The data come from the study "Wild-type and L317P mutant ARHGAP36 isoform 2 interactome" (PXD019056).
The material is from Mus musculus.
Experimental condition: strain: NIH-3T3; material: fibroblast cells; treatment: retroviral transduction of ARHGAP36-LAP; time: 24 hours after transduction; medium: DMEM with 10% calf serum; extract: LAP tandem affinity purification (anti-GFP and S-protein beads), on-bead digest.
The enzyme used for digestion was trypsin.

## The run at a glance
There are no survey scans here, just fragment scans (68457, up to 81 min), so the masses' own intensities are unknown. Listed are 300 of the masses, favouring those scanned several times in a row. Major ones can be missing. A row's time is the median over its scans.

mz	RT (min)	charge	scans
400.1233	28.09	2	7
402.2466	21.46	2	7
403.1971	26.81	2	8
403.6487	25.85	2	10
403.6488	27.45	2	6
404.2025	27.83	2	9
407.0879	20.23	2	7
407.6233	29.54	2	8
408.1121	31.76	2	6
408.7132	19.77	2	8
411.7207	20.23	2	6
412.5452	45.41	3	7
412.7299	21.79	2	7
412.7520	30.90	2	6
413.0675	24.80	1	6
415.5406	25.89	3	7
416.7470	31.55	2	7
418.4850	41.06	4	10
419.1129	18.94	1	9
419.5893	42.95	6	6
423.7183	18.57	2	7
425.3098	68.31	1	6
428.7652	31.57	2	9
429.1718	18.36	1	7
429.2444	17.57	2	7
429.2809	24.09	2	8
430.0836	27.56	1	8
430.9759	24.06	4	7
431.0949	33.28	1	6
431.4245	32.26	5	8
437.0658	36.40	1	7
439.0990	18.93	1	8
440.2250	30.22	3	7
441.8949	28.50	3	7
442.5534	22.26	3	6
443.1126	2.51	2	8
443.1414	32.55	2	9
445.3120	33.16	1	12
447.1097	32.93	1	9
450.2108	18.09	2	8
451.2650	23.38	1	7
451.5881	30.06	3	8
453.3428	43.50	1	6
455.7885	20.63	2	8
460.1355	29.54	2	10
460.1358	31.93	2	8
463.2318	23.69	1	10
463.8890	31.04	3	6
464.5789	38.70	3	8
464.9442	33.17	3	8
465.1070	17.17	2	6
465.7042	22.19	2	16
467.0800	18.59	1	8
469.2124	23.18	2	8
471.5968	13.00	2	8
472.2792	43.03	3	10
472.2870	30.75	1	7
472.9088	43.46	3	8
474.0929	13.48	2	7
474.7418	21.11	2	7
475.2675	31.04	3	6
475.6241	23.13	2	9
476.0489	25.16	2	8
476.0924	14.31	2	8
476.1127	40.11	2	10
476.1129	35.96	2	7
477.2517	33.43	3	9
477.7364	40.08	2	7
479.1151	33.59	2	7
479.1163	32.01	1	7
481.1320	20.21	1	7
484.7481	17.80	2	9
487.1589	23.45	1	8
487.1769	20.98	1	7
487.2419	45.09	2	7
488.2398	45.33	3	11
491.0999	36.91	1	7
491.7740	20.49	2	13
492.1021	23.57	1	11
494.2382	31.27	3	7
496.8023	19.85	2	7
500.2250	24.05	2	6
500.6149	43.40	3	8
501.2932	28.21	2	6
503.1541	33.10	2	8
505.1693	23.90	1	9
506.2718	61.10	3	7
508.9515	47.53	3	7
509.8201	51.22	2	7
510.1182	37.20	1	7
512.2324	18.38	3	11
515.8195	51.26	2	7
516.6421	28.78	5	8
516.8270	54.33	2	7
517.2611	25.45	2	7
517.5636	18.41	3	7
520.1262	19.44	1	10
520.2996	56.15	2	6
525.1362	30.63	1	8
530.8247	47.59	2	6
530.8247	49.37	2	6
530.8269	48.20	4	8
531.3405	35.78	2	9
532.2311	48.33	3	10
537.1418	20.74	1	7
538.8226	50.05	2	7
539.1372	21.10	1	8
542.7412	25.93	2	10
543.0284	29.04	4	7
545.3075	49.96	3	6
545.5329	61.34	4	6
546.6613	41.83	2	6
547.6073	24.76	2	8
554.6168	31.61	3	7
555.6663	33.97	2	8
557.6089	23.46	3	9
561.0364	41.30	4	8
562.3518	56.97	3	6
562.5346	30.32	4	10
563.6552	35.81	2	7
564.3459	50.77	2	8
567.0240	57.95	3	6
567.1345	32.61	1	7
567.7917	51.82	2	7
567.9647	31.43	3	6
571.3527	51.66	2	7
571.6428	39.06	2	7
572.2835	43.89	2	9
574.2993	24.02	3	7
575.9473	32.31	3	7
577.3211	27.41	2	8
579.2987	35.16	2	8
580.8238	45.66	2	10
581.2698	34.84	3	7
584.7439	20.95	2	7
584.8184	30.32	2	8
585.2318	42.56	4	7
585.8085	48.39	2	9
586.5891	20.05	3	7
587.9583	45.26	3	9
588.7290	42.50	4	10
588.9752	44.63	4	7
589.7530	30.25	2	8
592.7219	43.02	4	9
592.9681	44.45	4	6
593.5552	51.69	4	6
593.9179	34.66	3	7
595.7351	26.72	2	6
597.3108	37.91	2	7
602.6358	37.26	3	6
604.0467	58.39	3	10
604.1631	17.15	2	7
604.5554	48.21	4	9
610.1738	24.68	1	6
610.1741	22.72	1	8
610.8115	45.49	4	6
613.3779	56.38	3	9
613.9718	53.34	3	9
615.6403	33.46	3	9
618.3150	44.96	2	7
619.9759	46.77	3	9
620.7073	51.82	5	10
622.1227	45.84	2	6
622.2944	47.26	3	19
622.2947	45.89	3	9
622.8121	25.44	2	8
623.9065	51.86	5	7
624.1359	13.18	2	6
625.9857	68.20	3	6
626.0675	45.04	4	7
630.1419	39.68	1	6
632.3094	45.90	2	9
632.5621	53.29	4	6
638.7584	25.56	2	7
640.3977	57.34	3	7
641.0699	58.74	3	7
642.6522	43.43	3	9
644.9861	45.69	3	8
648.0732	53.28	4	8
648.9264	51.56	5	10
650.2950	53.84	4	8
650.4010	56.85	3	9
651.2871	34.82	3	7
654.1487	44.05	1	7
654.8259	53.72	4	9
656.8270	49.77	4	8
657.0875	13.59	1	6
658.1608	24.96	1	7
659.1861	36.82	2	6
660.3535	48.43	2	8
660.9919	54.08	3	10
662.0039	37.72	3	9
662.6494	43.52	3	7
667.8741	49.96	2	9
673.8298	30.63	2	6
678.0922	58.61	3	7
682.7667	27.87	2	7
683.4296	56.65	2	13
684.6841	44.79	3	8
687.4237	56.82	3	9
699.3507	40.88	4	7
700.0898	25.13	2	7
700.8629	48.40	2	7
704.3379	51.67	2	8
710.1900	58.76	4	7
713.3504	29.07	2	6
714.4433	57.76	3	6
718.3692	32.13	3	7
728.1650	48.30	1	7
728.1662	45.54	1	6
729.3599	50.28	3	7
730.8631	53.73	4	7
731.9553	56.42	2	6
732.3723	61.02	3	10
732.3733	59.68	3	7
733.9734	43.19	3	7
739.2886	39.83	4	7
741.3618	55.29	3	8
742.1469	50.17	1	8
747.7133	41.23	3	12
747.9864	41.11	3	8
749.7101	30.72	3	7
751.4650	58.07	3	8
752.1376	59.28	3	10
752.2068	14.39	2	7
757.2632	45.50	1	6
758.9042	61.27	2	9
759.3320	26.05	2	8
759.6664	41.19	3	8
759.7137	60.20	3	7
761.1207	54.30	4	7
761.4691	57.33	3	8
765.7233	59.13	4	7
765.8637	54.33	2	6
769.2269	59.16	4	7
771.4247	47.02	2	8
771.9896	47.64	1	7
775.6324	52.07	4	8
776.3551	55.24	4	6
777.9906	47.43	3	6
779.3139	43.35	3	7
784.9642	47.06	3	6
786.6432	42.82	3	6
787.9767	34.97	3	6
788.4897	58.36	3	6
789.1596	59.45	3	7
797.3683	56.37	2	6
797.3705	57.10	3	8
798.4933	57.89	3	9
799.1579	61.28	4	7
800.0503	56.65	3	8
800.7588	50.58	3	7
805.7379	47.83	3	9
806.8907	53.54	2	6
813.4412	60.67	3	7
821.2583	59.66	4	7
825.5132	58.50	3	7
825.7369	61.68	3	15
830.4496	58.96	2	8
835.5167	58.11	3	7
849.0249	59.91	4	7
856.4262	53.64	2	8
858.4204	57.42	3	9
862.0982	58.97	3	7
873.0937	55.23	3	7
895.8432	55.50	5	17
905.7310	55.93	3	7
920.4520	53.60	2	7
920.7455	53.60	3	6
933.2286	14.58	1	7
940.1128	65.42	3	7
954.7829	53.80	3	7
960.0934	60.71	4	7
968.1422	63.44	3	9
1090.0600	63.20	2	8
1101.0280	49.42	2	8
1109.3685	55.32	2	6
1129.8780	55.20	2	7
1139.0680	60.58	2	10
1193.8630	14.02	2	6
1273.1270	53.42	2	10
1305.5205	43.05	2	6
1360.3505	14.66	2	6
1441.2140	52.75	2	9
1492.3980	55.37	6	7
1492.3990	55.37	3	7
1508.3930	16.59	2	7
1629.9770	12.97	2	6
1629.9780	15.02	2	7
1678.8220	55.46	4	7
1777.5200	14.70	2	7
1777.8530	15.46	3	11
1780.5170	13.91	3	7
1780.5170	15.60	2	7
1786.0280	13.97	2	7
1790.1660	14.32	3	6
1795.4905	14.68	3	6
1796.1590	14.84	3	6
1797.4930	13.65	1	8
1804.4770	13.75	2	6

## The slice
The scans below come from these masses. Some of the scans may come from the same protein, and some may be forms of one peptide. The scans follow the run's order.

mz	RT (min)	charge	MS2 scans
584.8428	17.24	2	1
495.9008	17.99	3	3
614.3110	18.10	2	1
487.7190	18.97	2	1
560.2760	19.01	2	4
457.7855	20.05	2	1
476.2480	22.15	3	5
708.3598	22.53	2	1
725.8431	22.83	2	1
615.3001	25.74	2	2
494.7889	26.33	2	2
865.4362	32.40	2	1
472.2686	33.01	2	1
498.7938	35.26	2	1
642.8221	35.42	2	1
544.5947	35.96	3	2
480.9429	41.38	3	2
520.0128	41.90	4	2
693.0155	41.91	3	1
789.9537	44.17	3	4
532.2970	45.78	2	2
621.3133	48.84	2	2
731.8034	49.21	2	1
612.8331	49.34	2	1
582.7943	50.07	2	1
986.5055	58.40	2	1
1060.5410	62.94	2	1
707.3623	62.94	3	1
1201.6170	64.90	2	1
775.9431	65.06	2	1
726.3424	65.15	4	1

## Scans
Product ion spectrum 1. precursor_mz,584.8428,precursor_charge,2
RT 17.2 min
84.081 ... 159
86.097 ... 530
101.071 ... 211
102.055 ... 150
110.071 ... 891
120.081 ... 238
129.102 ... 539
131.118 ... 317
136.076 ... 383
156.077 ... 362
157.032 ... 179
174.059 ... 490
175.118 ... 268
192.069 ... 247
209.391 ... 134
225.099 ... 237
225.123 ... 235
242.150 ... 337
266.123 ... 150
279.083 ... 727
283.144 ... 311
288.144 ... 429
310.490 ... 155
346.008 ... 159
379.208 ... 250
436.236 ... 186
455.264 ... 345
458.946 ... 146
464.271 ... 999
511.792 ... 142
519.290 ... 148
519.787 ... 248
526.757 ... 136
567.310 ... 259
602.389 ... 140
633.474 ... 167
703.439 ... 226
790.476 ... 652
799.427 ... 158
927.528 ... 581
Annotated peaks: y5 (602.39), y6 (703.44), y7 (790.48), y8 (927.53), y8²⁺ (464.27), b2 (242.15), b3 (379.21), b9²⁺ (511.79), y1-H2O (129.10), y8-H2O²⁺ (455.26), y9-H2O²⁺ (519.29), y9-NH3²⁺ (519.79), b2-NH3 (225.12), int HS (225.10), int QH (266.12), immonium K-NH3 (84.08), immonium L/I (86.10), immonium Q (101.07), immonium H (110.07)
Candidates, best first:
1. LQHSTSVLRK 0.98

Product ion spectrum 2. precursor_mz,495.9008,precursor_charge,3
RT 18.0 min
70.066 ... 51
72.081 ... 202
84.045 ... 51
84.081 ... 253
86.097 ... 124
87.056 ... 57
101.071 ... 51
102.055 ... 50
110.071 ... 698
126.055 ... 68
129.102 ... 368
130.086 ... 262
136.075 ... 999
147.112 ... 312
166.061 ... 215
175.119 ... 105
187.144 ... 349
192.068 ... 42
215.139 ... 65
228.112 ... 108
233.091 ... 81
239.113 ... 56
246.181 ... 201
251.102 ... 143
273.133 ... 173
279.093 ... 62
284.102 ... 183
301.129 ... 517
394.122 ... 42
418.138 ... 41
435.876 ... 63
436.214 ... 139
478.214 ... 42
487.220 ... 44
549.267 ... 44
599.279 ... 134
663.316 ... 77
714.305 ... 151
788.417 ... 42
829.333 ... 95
Annotated peaks: y1 (147.11), y2 (246.18), y4 (549.27), y5 (663.32), b2 (301.13), y1-H2O (129.10), y1-NH3 (130.09), a2 (273.13), int TI-CO (187.14), int TI (215.14), int HT (239.11), int NC(pam)E (418.14), immonium V (72.08), immonium E-H2O (84.05), immonium K-NH3 (84.08), immonium L/I (86.10), immonium N (87.06), immonium E (102.06), immonium H (110.07), immonium Y (136.08)
Candidates, best first:
1. YHTINGHNC(pam)EVK 0.90

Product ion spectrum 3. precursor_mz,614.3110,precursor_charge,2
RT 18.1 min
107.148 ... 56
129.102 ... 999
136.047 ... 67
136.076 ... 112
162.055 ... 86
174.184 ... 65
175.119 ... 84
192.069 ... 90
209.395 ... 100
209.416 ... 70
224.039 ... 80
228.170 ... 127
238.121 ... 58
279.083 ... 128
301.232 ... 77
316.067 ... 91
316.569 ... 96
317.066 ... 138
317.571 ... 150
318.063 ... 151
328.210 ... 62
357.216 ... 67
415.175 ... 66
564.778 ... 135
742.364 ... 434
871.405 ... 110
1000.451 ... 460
Annotated peaks: y1 (175.12), y6 (742.36), y7 (871.41), y8 (1000.45), y9²⁺ (564.78), b2 (228.17), b3 (357.22)
Candidates, best first:
1. VKEEPQMNPR 0.99

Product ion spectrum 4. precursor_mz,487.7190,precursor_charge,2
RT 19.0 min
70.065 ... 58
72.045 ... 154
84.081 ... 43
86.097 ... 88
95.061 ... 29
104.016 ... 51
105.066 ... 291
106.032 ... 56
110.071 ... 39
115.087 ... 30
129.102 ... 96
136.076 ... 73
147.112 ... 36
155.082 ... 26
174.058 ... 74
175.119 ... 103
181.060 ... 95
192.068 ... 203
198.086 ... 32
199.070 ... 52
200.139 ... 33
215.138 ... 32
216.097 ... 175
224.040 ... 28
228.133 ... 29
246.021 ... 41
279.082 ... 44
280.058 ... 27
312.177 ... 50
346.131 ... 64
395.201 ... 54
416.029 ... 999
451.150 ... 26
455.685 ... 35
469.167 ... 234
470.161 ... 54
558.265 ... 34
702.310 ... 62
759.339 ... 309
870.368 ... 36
Annotated peaks: y1 (175.12), y3 (395.20), y4 (558.27), y6 (702.31), y7 (759.34), b2 (216.10), y8-NH3 (870.37), b2-H2O (198.09), b2-NH3 (199.07), immonium Y (136.08)
Candidates, best first:
1. SQGGSYGYR 0.99

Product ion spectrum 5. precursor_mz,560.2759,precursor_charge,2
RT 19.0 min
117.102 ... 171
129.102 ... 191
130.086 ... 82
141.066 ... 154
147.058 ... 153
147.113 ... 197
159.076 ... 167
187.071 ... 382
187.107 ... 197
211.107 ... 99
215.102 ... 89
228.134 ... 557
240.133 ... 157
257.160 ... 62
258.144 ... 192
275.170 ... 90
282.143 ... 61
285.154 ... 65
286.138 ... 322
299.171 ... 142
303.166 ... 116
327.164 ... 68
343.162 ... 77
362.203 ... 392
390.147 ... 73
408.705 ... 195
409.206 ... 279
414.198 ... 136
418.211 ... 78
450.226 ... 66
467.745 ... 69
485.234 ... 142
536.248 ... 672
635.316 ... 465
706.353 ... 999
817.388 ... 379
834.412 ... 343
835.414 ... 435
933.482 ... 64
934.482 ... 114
Annotated peaks: y6 (706.35), y8 (834.41), b3 (286.14), b4 (343.16), b5 (414.20), y8-NH3 (817.39), y8-H2O²⁺ (408.71), b2-H2O (211.11), a3 (258.14), int VGGA (285.15), int GGAL (299.17)
Candidates, best first:
1. EVGGALM(ox)SPSR 0.55
2. GEISESLEQK 0.15
3. anything else 0.30

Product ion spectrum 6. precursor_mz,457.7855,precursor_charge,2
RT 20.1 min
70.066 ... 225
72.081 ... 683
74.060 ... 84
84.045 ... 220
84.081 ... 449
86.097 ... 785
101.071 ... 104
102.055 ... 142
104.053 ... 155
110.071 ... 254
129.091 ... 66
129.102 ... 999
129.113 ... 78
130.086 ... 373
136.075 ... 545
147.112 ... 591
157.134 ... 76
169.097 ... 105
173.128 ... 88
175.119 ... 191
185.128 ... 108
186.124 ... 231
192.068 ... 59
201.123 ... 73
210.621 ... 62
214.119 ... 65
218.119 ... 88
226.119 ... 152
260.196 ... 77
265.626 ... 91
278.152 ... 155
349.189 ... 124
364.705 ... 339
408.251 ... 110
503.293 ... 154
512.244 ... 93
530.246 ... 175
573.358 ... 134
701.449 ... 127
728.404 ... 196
Annotated peaks: y1 (147.11), y2 (260.20), y5 (573.36), y6 (701.45), y7²⁺ (408.25), b2 (214.12), y1-H2O (129.10), y1-NH3 (130.09), a2 (186.12), immonium V (72.08), immonium E-H2O (84.05), immonium K-NH3 (84.08), immonium L/I (86.10), immonium E (102.06)
Candidates, best first:
1. VNKELALK 0.90

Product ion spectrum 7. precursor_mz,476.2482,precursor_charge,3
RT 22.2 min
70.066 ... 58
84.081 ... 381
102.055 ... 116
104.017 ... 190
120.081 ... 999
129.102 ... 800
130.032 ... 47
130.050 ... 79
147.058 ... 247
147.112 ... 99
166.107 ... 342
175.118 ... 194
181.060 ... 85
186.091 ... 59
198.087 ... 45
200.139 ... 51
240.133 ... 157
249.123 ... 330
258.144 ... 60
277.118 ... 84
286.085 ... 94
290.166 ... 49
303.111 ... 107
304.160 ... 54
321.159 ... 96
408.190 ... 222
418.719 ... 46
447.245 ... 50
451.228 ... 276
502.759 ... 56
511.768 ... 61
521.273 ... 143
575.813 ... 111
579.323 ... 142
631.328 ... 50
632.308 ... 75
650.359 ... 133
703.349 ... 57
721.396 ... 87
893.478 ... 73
Annotated peaks: y1 (175.12), y6 (650.36), y7 (721.40), b3-H2O (198.09), immonium P (70.07)
Candidates, best first:
1. GSADVIYAPPPPSR 0.60
2. anything else 0.40

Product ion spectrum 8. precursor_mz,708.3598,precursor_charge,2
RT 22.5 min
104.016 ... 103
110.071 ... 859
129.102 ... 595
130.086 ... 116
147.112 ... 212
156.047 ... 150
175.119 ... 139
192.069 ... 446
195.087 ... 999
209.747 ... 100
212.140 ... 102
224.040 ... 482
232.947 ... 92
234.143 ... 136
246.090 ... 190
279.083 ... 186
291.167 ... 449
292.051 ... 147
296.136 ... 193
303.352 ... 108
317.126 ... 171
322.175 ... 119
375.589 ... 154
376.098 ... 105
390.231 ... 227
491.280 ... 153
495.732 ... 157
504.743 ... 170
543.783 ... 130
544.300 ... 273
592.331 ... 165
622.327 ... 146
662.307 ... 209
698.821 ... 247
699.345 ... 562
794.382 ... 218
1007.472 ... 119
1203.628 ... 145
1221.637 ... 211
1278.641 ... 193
Annotated peaks: y1 (147.11), y2 (234.14), y3 (291.17), y4 (390.23), y5 (491.28), y6 (592.33), y8 (794.38), y12 (1221.64), y13 (1278.64), b2 (195.09), b3 (296.14), b6 (622.33), y1-H2O (129.10), y1-NH3 (130.09), y10-NH3²⁺ (495.73), y12-H2O (1203.63), b10-H2O²⁺ (504.74), p-H2O²⁺ (699.35), immonium H (110.07)
Candidates, best first:
1. HGTLNVSDTTVGSK 0.99

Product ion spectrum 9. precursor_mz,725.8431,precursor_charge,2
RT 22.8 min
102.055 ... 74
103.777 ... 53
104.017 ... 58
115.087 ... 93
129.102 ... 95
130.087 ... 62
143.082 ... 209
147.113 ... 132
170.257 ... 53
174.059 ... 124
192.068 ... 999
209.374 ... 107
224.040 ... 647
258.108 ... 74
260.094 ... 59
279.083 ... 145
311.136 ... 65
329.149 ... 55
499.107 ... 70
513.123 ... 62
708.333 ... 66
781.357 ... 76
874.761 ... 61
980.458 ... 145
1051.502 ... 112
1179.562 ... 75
Annotated peaks: y1 (147.11), y8 (980.46), y9 (1051.50), y11 (1179.56), b2 (143.08), b4 (329.15), y1-H2O (129.10), y1-NH3 (130.09), b4-H2O (311.14), a2 (115.09), int AEG (258.11), immonium E (102.06)
Candidates, best first:
1. AAEGAAAQNEYEVK 0.90

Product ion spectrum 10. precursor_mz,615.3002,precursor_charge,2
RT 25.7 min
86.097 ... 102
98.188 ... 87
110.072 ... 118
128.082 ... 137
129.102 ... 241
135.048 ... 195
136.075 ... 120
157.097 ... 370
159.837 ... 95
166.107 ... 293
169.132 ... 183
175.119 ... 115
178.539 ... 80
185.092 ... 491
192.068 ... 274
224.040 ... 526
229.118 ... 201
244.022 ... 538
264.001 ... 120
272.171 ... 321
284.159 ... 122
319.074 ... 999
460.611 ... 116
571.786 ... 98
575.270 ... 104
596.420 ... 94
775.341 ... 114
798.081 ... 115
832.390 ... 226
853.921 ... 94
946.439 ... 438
Annotated peaks: y1 (175.12), y2 (272.17), y4 (575.27), y7 (832.39), y8 (946.44), y10²⁺ (571.79), b2 (185.09), b3 (284.16), a2 (157.10), immonium L/I (86.10)
Candidates, best first:
1. SPVNGSLC(pam)EPR 0.99

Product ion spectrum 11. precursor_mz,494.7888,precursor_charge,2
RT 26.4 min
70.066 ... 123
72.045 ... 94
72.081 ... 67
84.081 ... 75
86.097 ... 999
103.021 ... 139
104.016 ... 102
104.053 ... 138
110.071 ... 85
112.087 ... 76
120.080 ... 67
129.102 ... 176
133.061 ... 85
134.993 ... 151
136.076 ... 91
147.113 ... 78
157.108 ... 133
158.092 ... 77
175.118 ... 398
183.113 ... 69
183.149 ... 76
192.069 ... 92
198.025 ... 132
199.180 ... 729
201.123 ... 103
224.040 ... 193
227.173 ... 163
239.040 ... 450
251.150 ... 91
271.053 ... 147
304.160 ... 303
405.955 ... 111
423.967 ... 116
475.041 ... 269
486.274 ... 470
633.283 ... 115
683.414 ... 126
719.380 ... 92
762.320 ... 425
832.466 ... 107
Annotated peaks: y1 (175.12), y6 (719.38), y7 (832.47), b6 (683.41), y1-H2O (157.11), y1-NH3 (158.09), p-NH3²⁺ (486.27), immonium V (72.08), immonium L/I (86.10), immonium M (104.05), immonium R-NH3 (112.09)
Candidates, best first:
1. RIVLSNMR 0.98

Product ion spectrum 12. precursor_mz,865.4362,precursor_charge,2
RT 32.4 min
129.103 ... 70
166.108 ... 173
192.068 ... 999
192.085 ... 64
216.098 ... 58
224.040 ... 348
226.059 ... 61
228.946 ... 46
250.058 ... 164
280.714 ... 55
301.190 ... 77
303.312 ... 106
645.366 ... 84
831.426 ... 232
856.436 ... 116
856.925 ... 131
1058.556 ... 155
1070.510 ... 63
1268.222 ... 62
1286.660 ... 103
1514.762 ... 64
Annotated peaks: y3 (301.19), y6 (645.37), y8 (831.43), y10 (1058.56), y12 (1286.66), y14 (1514.76), b2 (216.10), y1-H2O (129.10), p-H2O²⁺ (856.44), p-NH3²⁺ (856.93)
Candidates, best first:
1. QSEVDLNIGESTRPGK 0.90

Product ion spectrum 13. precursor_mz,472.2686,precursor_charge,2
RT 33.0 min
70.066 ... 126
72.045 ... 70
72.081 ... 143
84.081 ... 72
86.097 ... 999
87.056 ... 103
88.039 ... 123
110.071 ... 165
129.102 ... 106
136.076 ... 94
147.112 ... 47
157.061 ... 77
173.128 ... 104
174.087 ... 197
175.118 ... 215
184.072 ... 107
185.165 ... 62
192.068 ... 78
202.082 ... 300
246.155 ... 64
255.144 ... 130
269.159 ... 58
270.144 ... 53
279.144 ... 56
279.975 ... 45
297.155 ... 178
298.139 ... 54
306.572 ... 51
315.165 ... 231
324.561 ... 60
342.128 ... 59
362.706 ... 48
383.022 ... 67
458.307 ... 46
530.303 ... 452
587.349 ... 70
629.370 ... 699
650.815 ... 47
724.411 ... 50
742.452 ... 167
Annotated peaks: y1 (175.12), y2 (246.16), y5 (530.30), y6 (629.37), y7 (742.45), b2 (202.08), b3 (315.17), b2-H2O (184.07), b3-H2O (297.16), b3-NH3 (298.14), a1 (87.06), a2 (174.09), immonium V (72.08), immonium L/I (86.10)
Candidates, best first:
1. NSIVGNLAR 0.99

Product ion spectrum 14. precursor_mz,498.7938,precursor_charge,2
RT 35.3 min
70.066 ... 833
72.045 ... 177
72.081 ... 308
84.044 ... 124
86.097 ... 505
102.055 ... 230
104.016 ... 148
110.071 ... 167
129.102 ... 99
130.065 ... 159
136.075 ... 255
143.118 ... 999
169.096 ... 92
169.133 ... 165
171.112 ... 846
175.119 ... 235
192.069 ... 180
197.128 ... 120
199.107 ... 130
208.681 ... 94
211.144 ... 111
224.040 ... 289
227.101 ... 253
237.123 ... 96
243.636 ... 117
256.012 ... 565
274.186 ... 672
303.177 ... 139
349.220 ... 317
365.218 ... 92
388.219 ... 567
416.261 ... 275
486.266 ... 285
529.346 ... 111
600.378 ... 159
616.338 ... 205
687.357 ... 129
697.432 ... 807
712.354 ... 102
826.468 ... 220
Annotated peaks: y1 (175.12), y2 (303.18), y3 (416.26), y4 (529.35), y5 (600.38), y6 (697.43), y6²⁺ (349.22), y7 (826.47), b2 (171.11), a2 (143.12), int PA (169.10), int EP-CO (199.11), int EP (227.10), immonium P (70.07), immonium V (72.08), immonium E-H2O (84.04), immonium L/I (86.10), immonium E (102.06)
Candidates, best first:
1. AVEPALLQR 0.99

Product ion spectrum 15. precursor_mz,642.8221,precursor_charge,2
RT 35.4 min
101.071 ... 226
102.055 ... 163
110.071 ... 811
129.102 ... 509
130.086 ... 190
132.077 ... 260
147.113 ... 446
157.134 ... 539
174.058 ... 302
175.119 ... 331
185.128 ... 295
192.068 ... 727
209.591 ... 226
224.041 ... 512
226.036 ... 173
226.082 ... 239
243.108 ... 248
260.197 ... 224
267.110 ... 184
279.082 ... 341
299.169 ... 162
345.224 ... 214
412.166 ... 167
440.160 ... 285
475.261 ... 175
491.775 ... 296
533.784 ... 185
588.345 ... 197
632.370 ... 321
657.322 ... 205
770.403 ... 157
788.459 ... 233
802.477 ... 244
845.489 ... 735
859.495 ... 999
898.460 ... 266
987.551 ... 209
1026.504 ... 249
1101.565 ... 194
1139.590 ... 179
Annotated peaks: y1 (175.12), y4 (475.26), y5 (588.35), y7 (788.46), y8 (845.49), y9²⁺ (491.78), b1 (174.06), b3 (440.16), a3 (412.17), immonium Q (101.07), immonium E (102.06), immonium H (110.07)
Candidates, best first:
1. (ac)-MEHGSIITQAR 0.99

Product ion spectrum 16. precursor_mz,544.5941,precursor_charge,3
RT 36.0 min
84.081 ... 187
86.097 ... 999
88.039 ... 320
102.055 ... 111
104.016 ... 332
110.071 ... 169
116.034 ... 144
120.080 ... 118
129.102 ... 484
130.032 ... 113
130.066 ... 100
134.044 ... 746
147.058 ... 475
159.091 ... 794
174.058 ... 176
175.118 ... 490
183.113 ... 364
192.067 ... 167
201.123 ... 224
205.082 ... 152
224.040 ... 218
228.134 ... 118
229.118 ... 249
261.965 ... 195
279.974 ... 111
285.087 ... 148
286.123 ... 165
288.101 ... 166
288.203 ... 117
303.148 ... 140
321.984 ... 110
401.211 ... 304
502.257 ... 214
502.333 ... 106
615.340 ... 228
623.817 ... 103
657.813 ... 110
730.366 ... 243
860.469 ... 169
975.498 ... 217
Annotated peaks: nothing assigned
Candidates, best first: no peptide assigned

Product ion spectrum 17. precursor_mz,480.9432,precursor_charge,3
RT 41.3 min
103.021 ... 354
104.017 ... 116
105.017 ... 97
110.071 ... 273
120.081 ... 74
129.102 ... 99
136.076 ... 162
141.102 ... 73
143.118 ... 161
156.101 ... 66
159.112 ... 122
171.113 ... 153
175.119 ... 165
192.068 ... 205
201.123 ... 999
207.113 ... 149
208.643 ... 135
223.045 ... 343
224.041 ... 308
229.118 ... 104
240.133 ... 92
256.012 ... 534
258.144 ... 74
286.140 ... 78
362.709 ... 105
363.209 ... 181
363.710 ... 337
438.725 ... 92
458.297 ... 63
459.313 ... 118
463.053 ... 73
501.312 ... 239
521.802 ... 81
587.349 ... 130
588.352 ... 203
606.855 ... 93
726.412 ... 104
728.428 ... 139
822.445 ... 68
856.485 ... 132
Annotated peaks: y4 (501.31), y6 (728.43), y7 (856.49), y9²⁺ (521.80), y11²⁺ (606.86), b2 (229.12), b3 (286.14), y1-H2O (129.10), a2 (201.12), a3 (258.14)
Candidates, best first:
1. DLGLSVQNLPTRK 0.99

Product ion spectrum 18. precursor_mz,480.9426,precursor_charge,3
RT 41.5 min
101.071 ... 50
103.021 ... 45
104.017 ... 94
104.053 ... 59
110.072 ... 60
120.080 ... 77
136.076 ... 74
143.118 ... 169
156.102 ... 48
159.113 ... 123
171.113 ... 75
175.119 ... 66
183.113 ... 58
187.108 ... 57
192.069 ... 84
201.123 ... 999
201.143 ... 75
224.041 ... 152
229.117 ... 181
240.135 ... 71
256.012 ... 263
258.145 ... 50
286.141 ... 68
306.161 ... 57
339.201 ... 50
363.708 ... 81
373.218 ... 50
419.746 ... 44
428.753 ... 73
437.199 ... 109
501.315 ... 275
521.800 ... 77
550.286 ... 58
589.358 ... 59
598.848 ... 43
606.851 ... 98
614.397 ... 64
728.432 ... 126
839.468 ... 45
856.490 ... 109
Same precursor as scan 17 and at about the same time. The peaks in common include scan 17's b2, b3, y4, y6, y7, y9²⁺ and y11²⁺.
Annotated peaks: y4 (501.32), y5 (614.40), y6 (728.43), y7 (856.49), y7²⁺ (428.75), y9²⁺ (521.80), y11²⁺ (606.85), b2 (229.12), b3 (286.14), y7-NH3 (839.47), y7-H2O²⁺ (419.75), a2 (201.12), a3 (258.15), int LG-CO (143.12), int SV-CO (159.11), int LG (171.11), int SV (187.11), immonium Q (101.07)
Candidates, best first:
1. DLGLSVQNLPTRK 0.99

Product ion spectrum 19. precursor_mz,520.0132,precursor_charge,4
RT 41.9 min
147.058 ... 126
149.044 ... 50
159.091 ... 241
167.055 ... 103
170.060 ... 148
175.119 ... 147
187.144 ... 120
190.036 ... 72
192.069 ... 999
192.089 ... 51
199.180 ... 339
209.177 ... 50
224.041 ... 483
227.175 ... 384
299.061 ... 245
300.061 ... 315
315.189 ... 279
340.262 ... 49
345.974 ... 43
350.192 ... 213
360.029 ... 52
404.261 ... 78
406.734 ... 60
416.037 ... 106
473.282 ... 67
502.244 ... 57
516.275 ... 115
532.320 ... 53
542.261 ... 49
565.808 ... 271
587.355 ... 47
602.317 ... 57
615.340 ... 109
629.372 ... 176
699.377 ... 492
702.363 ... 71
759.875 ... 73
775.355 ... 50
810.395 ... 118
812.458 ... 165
Annotated peaks: y1 (175.12), y3 (404.26), y4 (532.32), y5 (629.37), y5²⁺ (315.19), y8²⁺ (516.28), y9²⁺ (565.81), y10²⁺ (615.34), y11²⁺ (702.36), y12²⁺ (759.88), y13²⁺ (810.40), int VMRD (502.24), immonium W (159.09)
Candidates, best first:
1. WGTLTDC(pam)VVMRDPQTKR 0.99

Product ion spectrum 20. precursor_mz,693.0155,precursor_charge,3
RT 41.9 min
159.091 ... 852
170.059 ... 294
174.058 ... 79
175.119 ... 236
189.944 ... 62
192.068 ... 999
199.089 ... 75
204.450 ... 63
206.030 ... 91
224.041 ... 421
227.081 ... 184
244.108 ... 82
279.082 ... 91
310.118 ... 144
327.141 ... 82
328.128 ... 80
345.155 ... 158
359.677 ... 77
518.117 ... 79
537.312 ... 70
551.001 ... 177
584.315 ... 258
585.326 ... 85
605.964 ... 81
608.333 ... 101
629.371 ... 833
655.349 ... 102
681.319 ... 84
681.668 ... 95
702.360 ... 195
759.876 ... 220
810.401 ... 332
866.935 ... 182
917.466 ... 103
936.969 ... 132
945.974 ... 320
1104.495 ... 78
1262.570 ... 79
The same neutral mass as scan 19, at another charge and at about the same time. The peaks in common include scan 19's y1, y5, y11²⁺, y12²⁺ and y13²⁺.
Annotated peaks: y1 (175.12), y5 (629.37), y11²⁺ (702.36), y12²⁺ (759.88), y13²⁺ (810.40), y14²⁺ (866.94), y15²⁺ (917.47), y16²⁺ (945.97), b2 (244.11), b3 (345.16), y16-H2O²⁺ (936.97), b3-H2O (327.14), immonium W (159.09)
Candidates, best first:
1. WGTLTDC(pam)VVMRDPQTKR 0.99

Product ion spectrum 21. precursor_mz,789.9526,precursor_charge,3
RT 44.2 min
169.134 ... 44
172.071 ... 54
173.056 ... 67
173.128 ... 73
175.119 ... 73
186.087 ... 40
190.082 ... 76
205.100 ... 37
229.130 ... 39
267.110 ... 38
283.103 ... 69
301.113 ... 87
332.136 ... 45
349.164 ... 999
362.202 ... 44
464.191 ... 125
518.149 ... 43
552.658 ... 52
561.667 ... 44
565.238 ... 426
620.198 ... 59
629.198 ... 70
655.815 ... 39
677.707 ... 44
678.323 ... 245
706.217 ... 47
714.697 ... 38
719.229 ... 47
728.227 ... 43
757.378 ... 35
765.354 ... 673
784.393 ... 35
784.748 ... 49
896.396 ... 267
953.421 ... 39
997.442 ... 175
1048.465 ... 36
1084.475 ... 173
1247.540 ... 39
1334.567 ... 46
Annotated peaks: nothing assigned
Candidates, best first: unassigned

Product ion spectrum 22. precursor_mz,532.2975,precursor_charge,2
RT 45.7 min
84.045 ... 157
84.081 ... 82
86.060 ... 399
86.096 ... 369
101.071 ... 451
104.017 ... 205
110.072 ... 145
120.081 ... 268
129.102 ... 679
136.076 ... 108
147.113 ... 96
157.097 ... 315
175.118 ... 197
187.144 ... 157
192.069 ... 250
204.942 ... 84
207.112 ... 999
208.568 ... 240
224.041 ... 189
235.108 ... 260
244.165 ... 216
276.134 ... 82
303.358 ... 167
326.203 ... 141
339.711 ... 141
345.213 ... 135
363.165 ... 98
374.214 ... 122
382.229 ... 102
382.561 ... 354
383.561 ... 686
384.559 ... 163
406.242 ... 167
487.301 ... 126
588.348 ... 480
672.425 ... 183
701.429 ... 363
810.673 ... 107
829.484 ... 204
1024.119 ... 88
Annotated peaks: y1 (175.12), y3 (374.21), y4 (487.30), y5 (588.35), y6 (701.43), y7 (829.48), b2 (235.11), b3 (363.17), y7-H2O²⁺ (406.24), a2 (207.11), immonium Q-NH3 (84.05), immonium L/I (86.10), immonium Q (101.07), immonium F (120.08)
Candidates, best first:
1. SFQLTLQAR 0.99

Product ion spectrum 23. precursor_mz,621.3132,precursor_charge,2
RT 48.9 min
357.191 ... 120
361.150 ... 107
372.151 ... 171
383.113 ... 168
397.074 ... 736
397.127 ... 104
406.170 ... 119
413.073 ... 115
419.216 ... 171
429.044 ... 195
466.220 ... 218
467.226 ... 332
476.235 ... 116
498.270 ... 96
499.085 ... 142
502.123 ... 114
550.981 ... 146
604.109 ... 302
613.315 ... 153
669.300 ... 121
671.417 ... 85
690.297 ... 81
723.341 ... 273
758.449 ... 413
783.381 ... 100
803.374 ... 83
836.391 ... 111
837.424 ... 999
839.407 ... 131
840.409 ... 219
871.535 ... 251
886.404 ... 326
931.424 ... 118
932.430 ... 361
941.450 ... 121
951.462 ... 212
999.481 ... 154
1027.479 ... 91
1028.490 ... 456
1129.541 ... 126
Annotated peaks: y5 (669.30), y7 (839.41), y9 (1027.48)
Candidates, best first:
1. LTSTGLTFMDR 0.90
Another precursor seems to contribute: SGFNPNQGFFK/2 at m/z 621.80, with b4 (406.17), y4 (498.27), y7 (837.42), y8 (951.46)

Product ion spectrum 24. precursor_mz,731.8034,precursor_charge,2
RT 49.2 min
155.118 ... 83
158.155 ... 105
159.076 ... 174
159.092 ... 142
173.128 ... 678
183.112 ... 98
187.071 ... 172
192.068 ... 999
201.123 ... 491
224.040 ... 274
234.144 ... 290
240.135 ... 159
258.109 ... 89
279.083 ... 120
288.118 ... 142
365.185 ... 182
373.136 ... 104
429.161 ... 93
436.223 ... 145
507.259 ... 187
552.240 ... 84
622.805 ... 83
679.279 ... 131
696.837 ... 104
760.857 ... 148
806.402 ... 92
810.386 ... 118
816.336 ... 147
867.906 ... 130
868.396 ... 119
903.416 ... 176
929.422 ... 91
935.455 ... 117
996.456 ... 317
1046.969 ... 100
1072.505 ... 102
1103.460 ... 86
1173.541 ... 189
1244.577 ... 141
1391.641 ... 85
Annotated peaks: y5 (679.28), y6 (816.34), y7 (929.42), y8 (1103.46), y8²⁺ (552.24), immonium W (159.09)
Candidates, best first:
1. (ac)-MWC(pam)LHC(pam)NSER 0.90

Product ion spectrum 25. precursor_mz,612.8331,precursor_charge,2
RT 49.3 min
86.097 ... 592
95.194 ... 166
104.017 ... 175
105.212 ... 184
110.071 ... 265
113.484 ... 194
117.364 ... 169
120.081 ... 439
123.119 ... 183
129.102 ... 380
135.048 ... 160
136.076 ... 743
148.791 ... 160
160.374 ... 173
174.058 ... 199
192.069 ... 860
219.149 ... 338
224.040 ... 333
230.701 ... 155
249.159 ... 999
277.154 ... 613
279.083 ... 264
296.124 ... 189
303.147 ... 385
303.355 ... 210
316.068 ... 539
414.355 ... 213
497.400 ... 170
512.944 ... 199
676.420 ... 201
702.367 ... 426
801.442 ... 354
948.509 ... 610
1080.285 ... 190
Annotated peaks: y6 (702.37), y7 (801.44), y8 (948.51), b2 (277.15), a2 (249.16), immonium L/I (86.10), immonium F (120.08), immonium Y (136.08)
Candidates, best first:
1. YIFVEVTPTR 0.60
2. anything else 0.40

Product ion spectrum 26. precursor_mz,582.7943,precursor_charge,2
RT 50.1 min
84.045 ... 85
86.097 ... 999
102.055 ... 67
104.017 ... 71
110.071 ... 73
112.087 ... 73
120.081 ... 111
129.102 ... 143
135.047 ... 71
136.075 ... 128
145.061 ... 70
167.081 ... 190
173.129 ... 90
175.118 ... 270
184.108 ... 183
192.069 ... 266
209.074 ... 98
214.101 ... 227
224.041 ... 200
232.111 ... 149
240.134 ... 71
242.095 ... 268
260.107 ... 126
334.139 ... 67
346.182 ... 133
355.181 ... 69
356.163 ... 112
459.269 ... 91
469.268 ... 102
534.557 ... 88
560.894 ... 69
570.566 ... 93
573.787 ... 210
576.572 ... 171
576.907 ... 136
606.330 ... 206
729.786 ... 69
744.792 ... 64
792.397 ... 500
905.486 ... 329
Annotated peaks: y1 (175.12), y3 (346.18), y4 (459.27), y5 (606.33), y7 (792.40), y8 (905.49), b2 (260.11), b2-H2O (242.10), b3-H2O (355.18), b3-NH3 (356.16), a2 (232.11), p-H2O²⁺ (573.79), int GEF (334.14), immonium E-H2O (84.05), immonium L/I (86.10), immonium E (102.06), immonium R-NH3 (112.09), immonium F (120.08)
Candidates, best first:
1. QMIGEFLGNR 0.99

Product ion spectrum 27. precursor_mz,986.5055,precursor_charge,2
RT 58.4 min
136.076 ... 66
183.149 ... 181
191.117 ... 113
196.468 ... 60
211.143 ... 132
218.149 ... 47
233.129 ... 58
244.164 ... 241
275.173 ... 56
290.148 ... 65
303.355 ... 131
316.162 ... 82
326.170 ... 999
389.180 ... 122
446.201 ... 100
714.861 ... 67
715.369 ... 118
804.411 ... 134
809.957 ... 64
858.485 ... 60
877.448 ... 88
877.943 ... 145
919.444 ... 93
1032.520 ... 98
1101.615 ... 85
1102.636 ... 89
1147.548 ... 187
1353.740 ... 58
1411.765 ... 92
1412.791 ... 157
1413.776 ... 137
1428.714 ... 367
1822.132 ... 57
Annotated peaks: y8 (804.41), y9 (919.44), y10 (1032.52), y11 (1147.55), y14 (1428.71), y14²⁺ (714.86), y17²⁺ (877.45), b3 (316.16), y7-H2O (715.37), a2 (191.12), int PLD (326.17), y17²⁺ iso1 (877.94)
Candidates, best first:
1. AFPLDPALDLDAGSNSLQK 0.90

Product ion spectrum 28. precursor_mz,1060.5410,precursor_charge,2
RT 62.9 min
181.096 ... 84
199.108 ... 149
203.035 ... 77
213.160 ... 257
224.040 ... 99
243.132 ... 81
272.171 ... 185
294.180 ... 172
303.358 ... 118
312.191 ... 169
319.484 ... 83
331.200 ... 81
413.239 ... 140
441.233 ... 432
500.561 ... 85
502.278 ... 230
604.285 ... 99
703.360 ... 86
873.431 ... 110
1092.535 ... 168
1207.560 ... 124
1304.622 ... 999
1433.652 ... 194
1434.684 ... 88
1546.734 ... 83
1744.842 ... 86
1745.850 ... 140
Annotated peaks: y2 (272.17), y4 (502.28), y10 (1092.54), y11 (1207.56), y11²⁺ (604.29), y12 (1304.62), y13 (1433.65), y14 (1546.73), y16 (1744.84), b2 (213.16), int LE (243.13), int PTL-H2O (294.18), int PTL (312.19), int PTLE (441.23), y16 iso1 (1745.85)
Candidates, best first:
1. VLYPTLEPDGSALFDMVPR 0.99

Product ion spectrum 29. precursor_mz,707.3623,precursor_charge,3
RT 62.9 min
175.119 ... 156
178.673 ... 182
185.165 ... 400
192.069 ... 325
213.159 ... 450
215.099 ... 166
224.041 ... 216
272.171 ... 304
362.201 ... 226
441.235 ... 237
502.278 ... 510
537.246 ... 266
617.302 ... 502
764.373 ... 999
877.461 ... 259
The same neutral mass as scan 28, in a different charge state and at about the same time. Shared peaks include that scan's b2, y2 and y4.
Annotated peaks: y1 (175.12), y2 (272.17), y4 (502.28), y5 (617.30), y6 (764.37), y7 (877.46), b2 (213.16), a2 (185.17), int PTLE (441.24)
Candidates, best first:
1. VLYPTLEPDGSALFDMVPR 0.90

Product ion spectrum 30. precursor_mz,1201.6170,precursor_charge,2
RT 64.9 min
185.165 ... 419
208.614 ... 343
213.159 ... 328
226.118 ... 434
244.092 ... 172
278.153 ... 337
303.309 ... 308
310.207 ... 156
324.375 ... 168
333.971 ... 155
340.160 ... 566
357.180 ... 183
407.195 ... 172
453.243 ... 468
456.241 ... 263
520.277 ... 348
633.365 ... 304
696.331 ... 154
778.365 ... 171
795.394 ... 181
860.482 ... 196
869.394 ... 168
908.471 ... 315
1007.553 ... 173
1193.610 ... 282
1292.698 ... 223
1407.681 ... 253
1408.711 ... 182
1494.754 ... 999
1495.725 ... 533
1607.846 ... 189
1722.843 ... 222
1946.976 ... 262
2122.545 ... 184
Annotated peaks: y2 (278.15), y3 (407.20), y4 (520.28), y5 (633.37), y7 (860.48), y8 (1007.55), y10 (1193.61), y11 (1292.70), y13 (1494.75), y14 (1607.85), y17 (1946.98), b2 (213.16), b5 (456.24), b8 (795.39), b9 (908.47), b8-NH3 (778.37), a2 (185.17), int PQ (226.12), int AGD (244.09), int PQN (340.16), int PQNI (453.24)
Candidates, best first:
1. VLAGDPQNISDVDAFNLLLEMK 0.99

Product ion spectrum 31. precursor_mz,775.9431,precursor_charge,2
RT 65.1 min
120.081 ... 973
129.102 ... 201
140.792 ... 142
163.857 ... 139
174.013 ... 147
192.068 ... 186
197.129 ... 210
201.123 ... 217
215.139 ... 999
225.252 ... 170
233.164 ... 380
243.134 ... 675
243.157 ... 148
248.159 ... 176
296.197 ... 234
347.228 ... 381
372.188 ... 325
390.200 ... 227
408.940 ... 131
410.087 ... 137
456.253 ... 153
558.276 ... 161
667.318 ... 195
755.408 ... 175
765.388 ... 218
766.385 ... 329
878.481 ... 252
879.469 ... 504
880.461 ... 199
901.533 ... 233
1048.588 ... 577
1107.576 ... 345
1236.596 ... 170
Annotated peaks: y2 (248.16), y3 (347.23), y8 (901.53), y9 (1048.59), b2 (243.13), b3 (390.20), y1-H2O (129.10), b3-H2O (372.19), a2 (215.14), int VT (201.12), immonium F (120.08)
Candidates, best first:
1. EIFLFNDLLVVTK 0.99

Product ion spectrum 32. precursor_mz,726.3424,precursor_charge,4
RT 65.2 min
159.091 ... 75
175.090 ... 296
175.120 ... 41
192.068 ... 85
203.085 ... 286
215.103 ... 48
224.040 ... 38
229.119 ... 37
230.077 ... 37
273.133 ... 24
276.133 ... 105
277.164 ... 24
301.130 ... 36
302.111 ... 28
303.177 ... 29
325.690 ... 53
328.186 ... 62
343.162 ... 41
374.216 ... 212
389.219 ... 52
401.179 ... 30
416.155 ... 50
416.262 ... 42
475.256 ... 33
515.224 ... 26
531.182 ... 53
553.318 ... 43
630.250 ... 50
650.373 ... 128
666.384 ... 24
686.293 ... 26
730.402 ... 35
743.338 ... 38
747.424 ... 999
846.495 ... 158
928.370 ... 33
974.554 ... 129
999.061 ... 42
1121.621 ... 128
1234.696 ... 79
Annotated peaks: nothing assigned
Candidates, best first: no peptide assigned

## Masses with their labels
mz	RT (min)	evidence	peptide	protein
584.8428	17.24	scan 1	LQHSTSVLRK	Iqsec1
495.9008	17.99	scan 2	YHTINGHNC(pam)EVK	Hnrnpa3
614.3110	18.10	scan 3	VKEEPQMNPR	Znhit6
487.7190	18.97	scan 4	SQGGSYGYR	Cirbp
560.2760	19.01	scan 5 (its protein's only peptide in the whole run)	EVGGALM(ox)SPSR (uncertain)	C2cd4c, if the peptide is right (rests on one peptide)
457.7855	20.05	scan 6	VNKELALK	Nol10
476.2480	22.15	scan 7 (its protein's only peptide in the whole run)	GSADVIYAPPPPSR (uncertain)	Nacad, if the peptide is right (rests on one peptide)
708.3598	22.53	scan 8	HGTLNVSDTTVGSK	Nol10
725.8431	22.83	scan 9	AAEGAAAQNEYEVK	Ddx24
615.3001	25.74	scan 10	SPVNGSLC(pam)EPR	Pom121
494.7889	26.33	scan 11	RIVLSNMR	Iqsec1
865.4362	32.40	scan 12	QSEVDLNIGESTRPGK	Pcdhgb2
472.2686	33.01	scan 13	NSIVGNLAR	Pcdhgb2
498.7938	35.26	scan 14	AVEPALLQR	Chpf
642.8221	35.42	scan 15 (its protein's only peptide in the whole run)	(ac)-MEHGSIITQAR	Ctdsp2 (rests on one peptide)
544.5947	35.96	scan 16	unassigned	-
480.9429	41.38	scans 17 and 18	DLGLSVQNLPTRK	Pcdhgb2
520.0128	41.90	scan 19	WGTLTDC(pam)VVMRDPQTKR	Hnrnpa3
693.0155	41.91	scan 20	WGTLTDC(pam)VVMRDPQTKR	Hnrnpa3
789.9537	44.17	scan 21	unassigned	-
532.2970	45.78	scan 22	SFQLTLQAR	Pcdhgb2
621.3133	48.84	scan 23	LTSTGLTFMDR	Foxg1
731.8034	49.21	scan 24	(ac)-MWC(pam)LHC(pam)NSER	Iqsec1
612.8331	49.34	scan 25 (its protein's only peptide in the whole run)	YIFVEVTPTR (uncertain)	Timm21, if the peptide is right (rests on one peptide)
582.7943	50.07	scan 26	QMIGEFLGNR	Iqsec1 (or a close relative)
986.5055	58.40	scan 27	AFPLDPALDLDAGSNSLQK	Pcdhgb2
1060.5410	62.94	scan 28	VLYPTLEPDGSALFDMVPR	Pcdhgb2
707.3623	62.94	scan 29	VLYPTLEPDGSALFDMVPR	Pcdhgb2
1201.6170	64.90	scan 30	VLAGDPQNISDVDAFNLLLEMK	Trabd
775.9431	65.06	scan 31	EIFLFNDLLVVTK	Iqsec1
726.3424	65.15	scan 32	unassigned	-

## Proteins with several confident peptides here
- Scans 1, 11, 24, 26 and 31: 5 peptides of IQ motif and SEC7 domain-containing protein 1 (Iqsec1, Q8R0S2). These scans cover residues 1-10, 83-92, 168-175, 570-579 and 775-787 of its 961 residues. 1 of the peptides could also come from a close relative.
- Scans 2, 19 and 20: 2 peptides of Heterogeneous nuclear ribonucleoprotein A3 (Hnrnpa3, Q8BG05). These scans cover residues 58-74 and 188-199 of its 379 residues.
- Scans 6 and 8: 2 peptides of Nucleolar protein 10 (Nol10, Q5RJG1). These scans cover residues 449-456 and 627-640 of its 687 residues.
- Scans 12, 13, 17, 18, 22, 27, 28 and 29: 6 peptides of Protocadherin gamma B2 (Pcdhgb2, Q91XX7). These scans cover residues 43-64, 134-168, 526-534 and 561-579 of its 928 residues.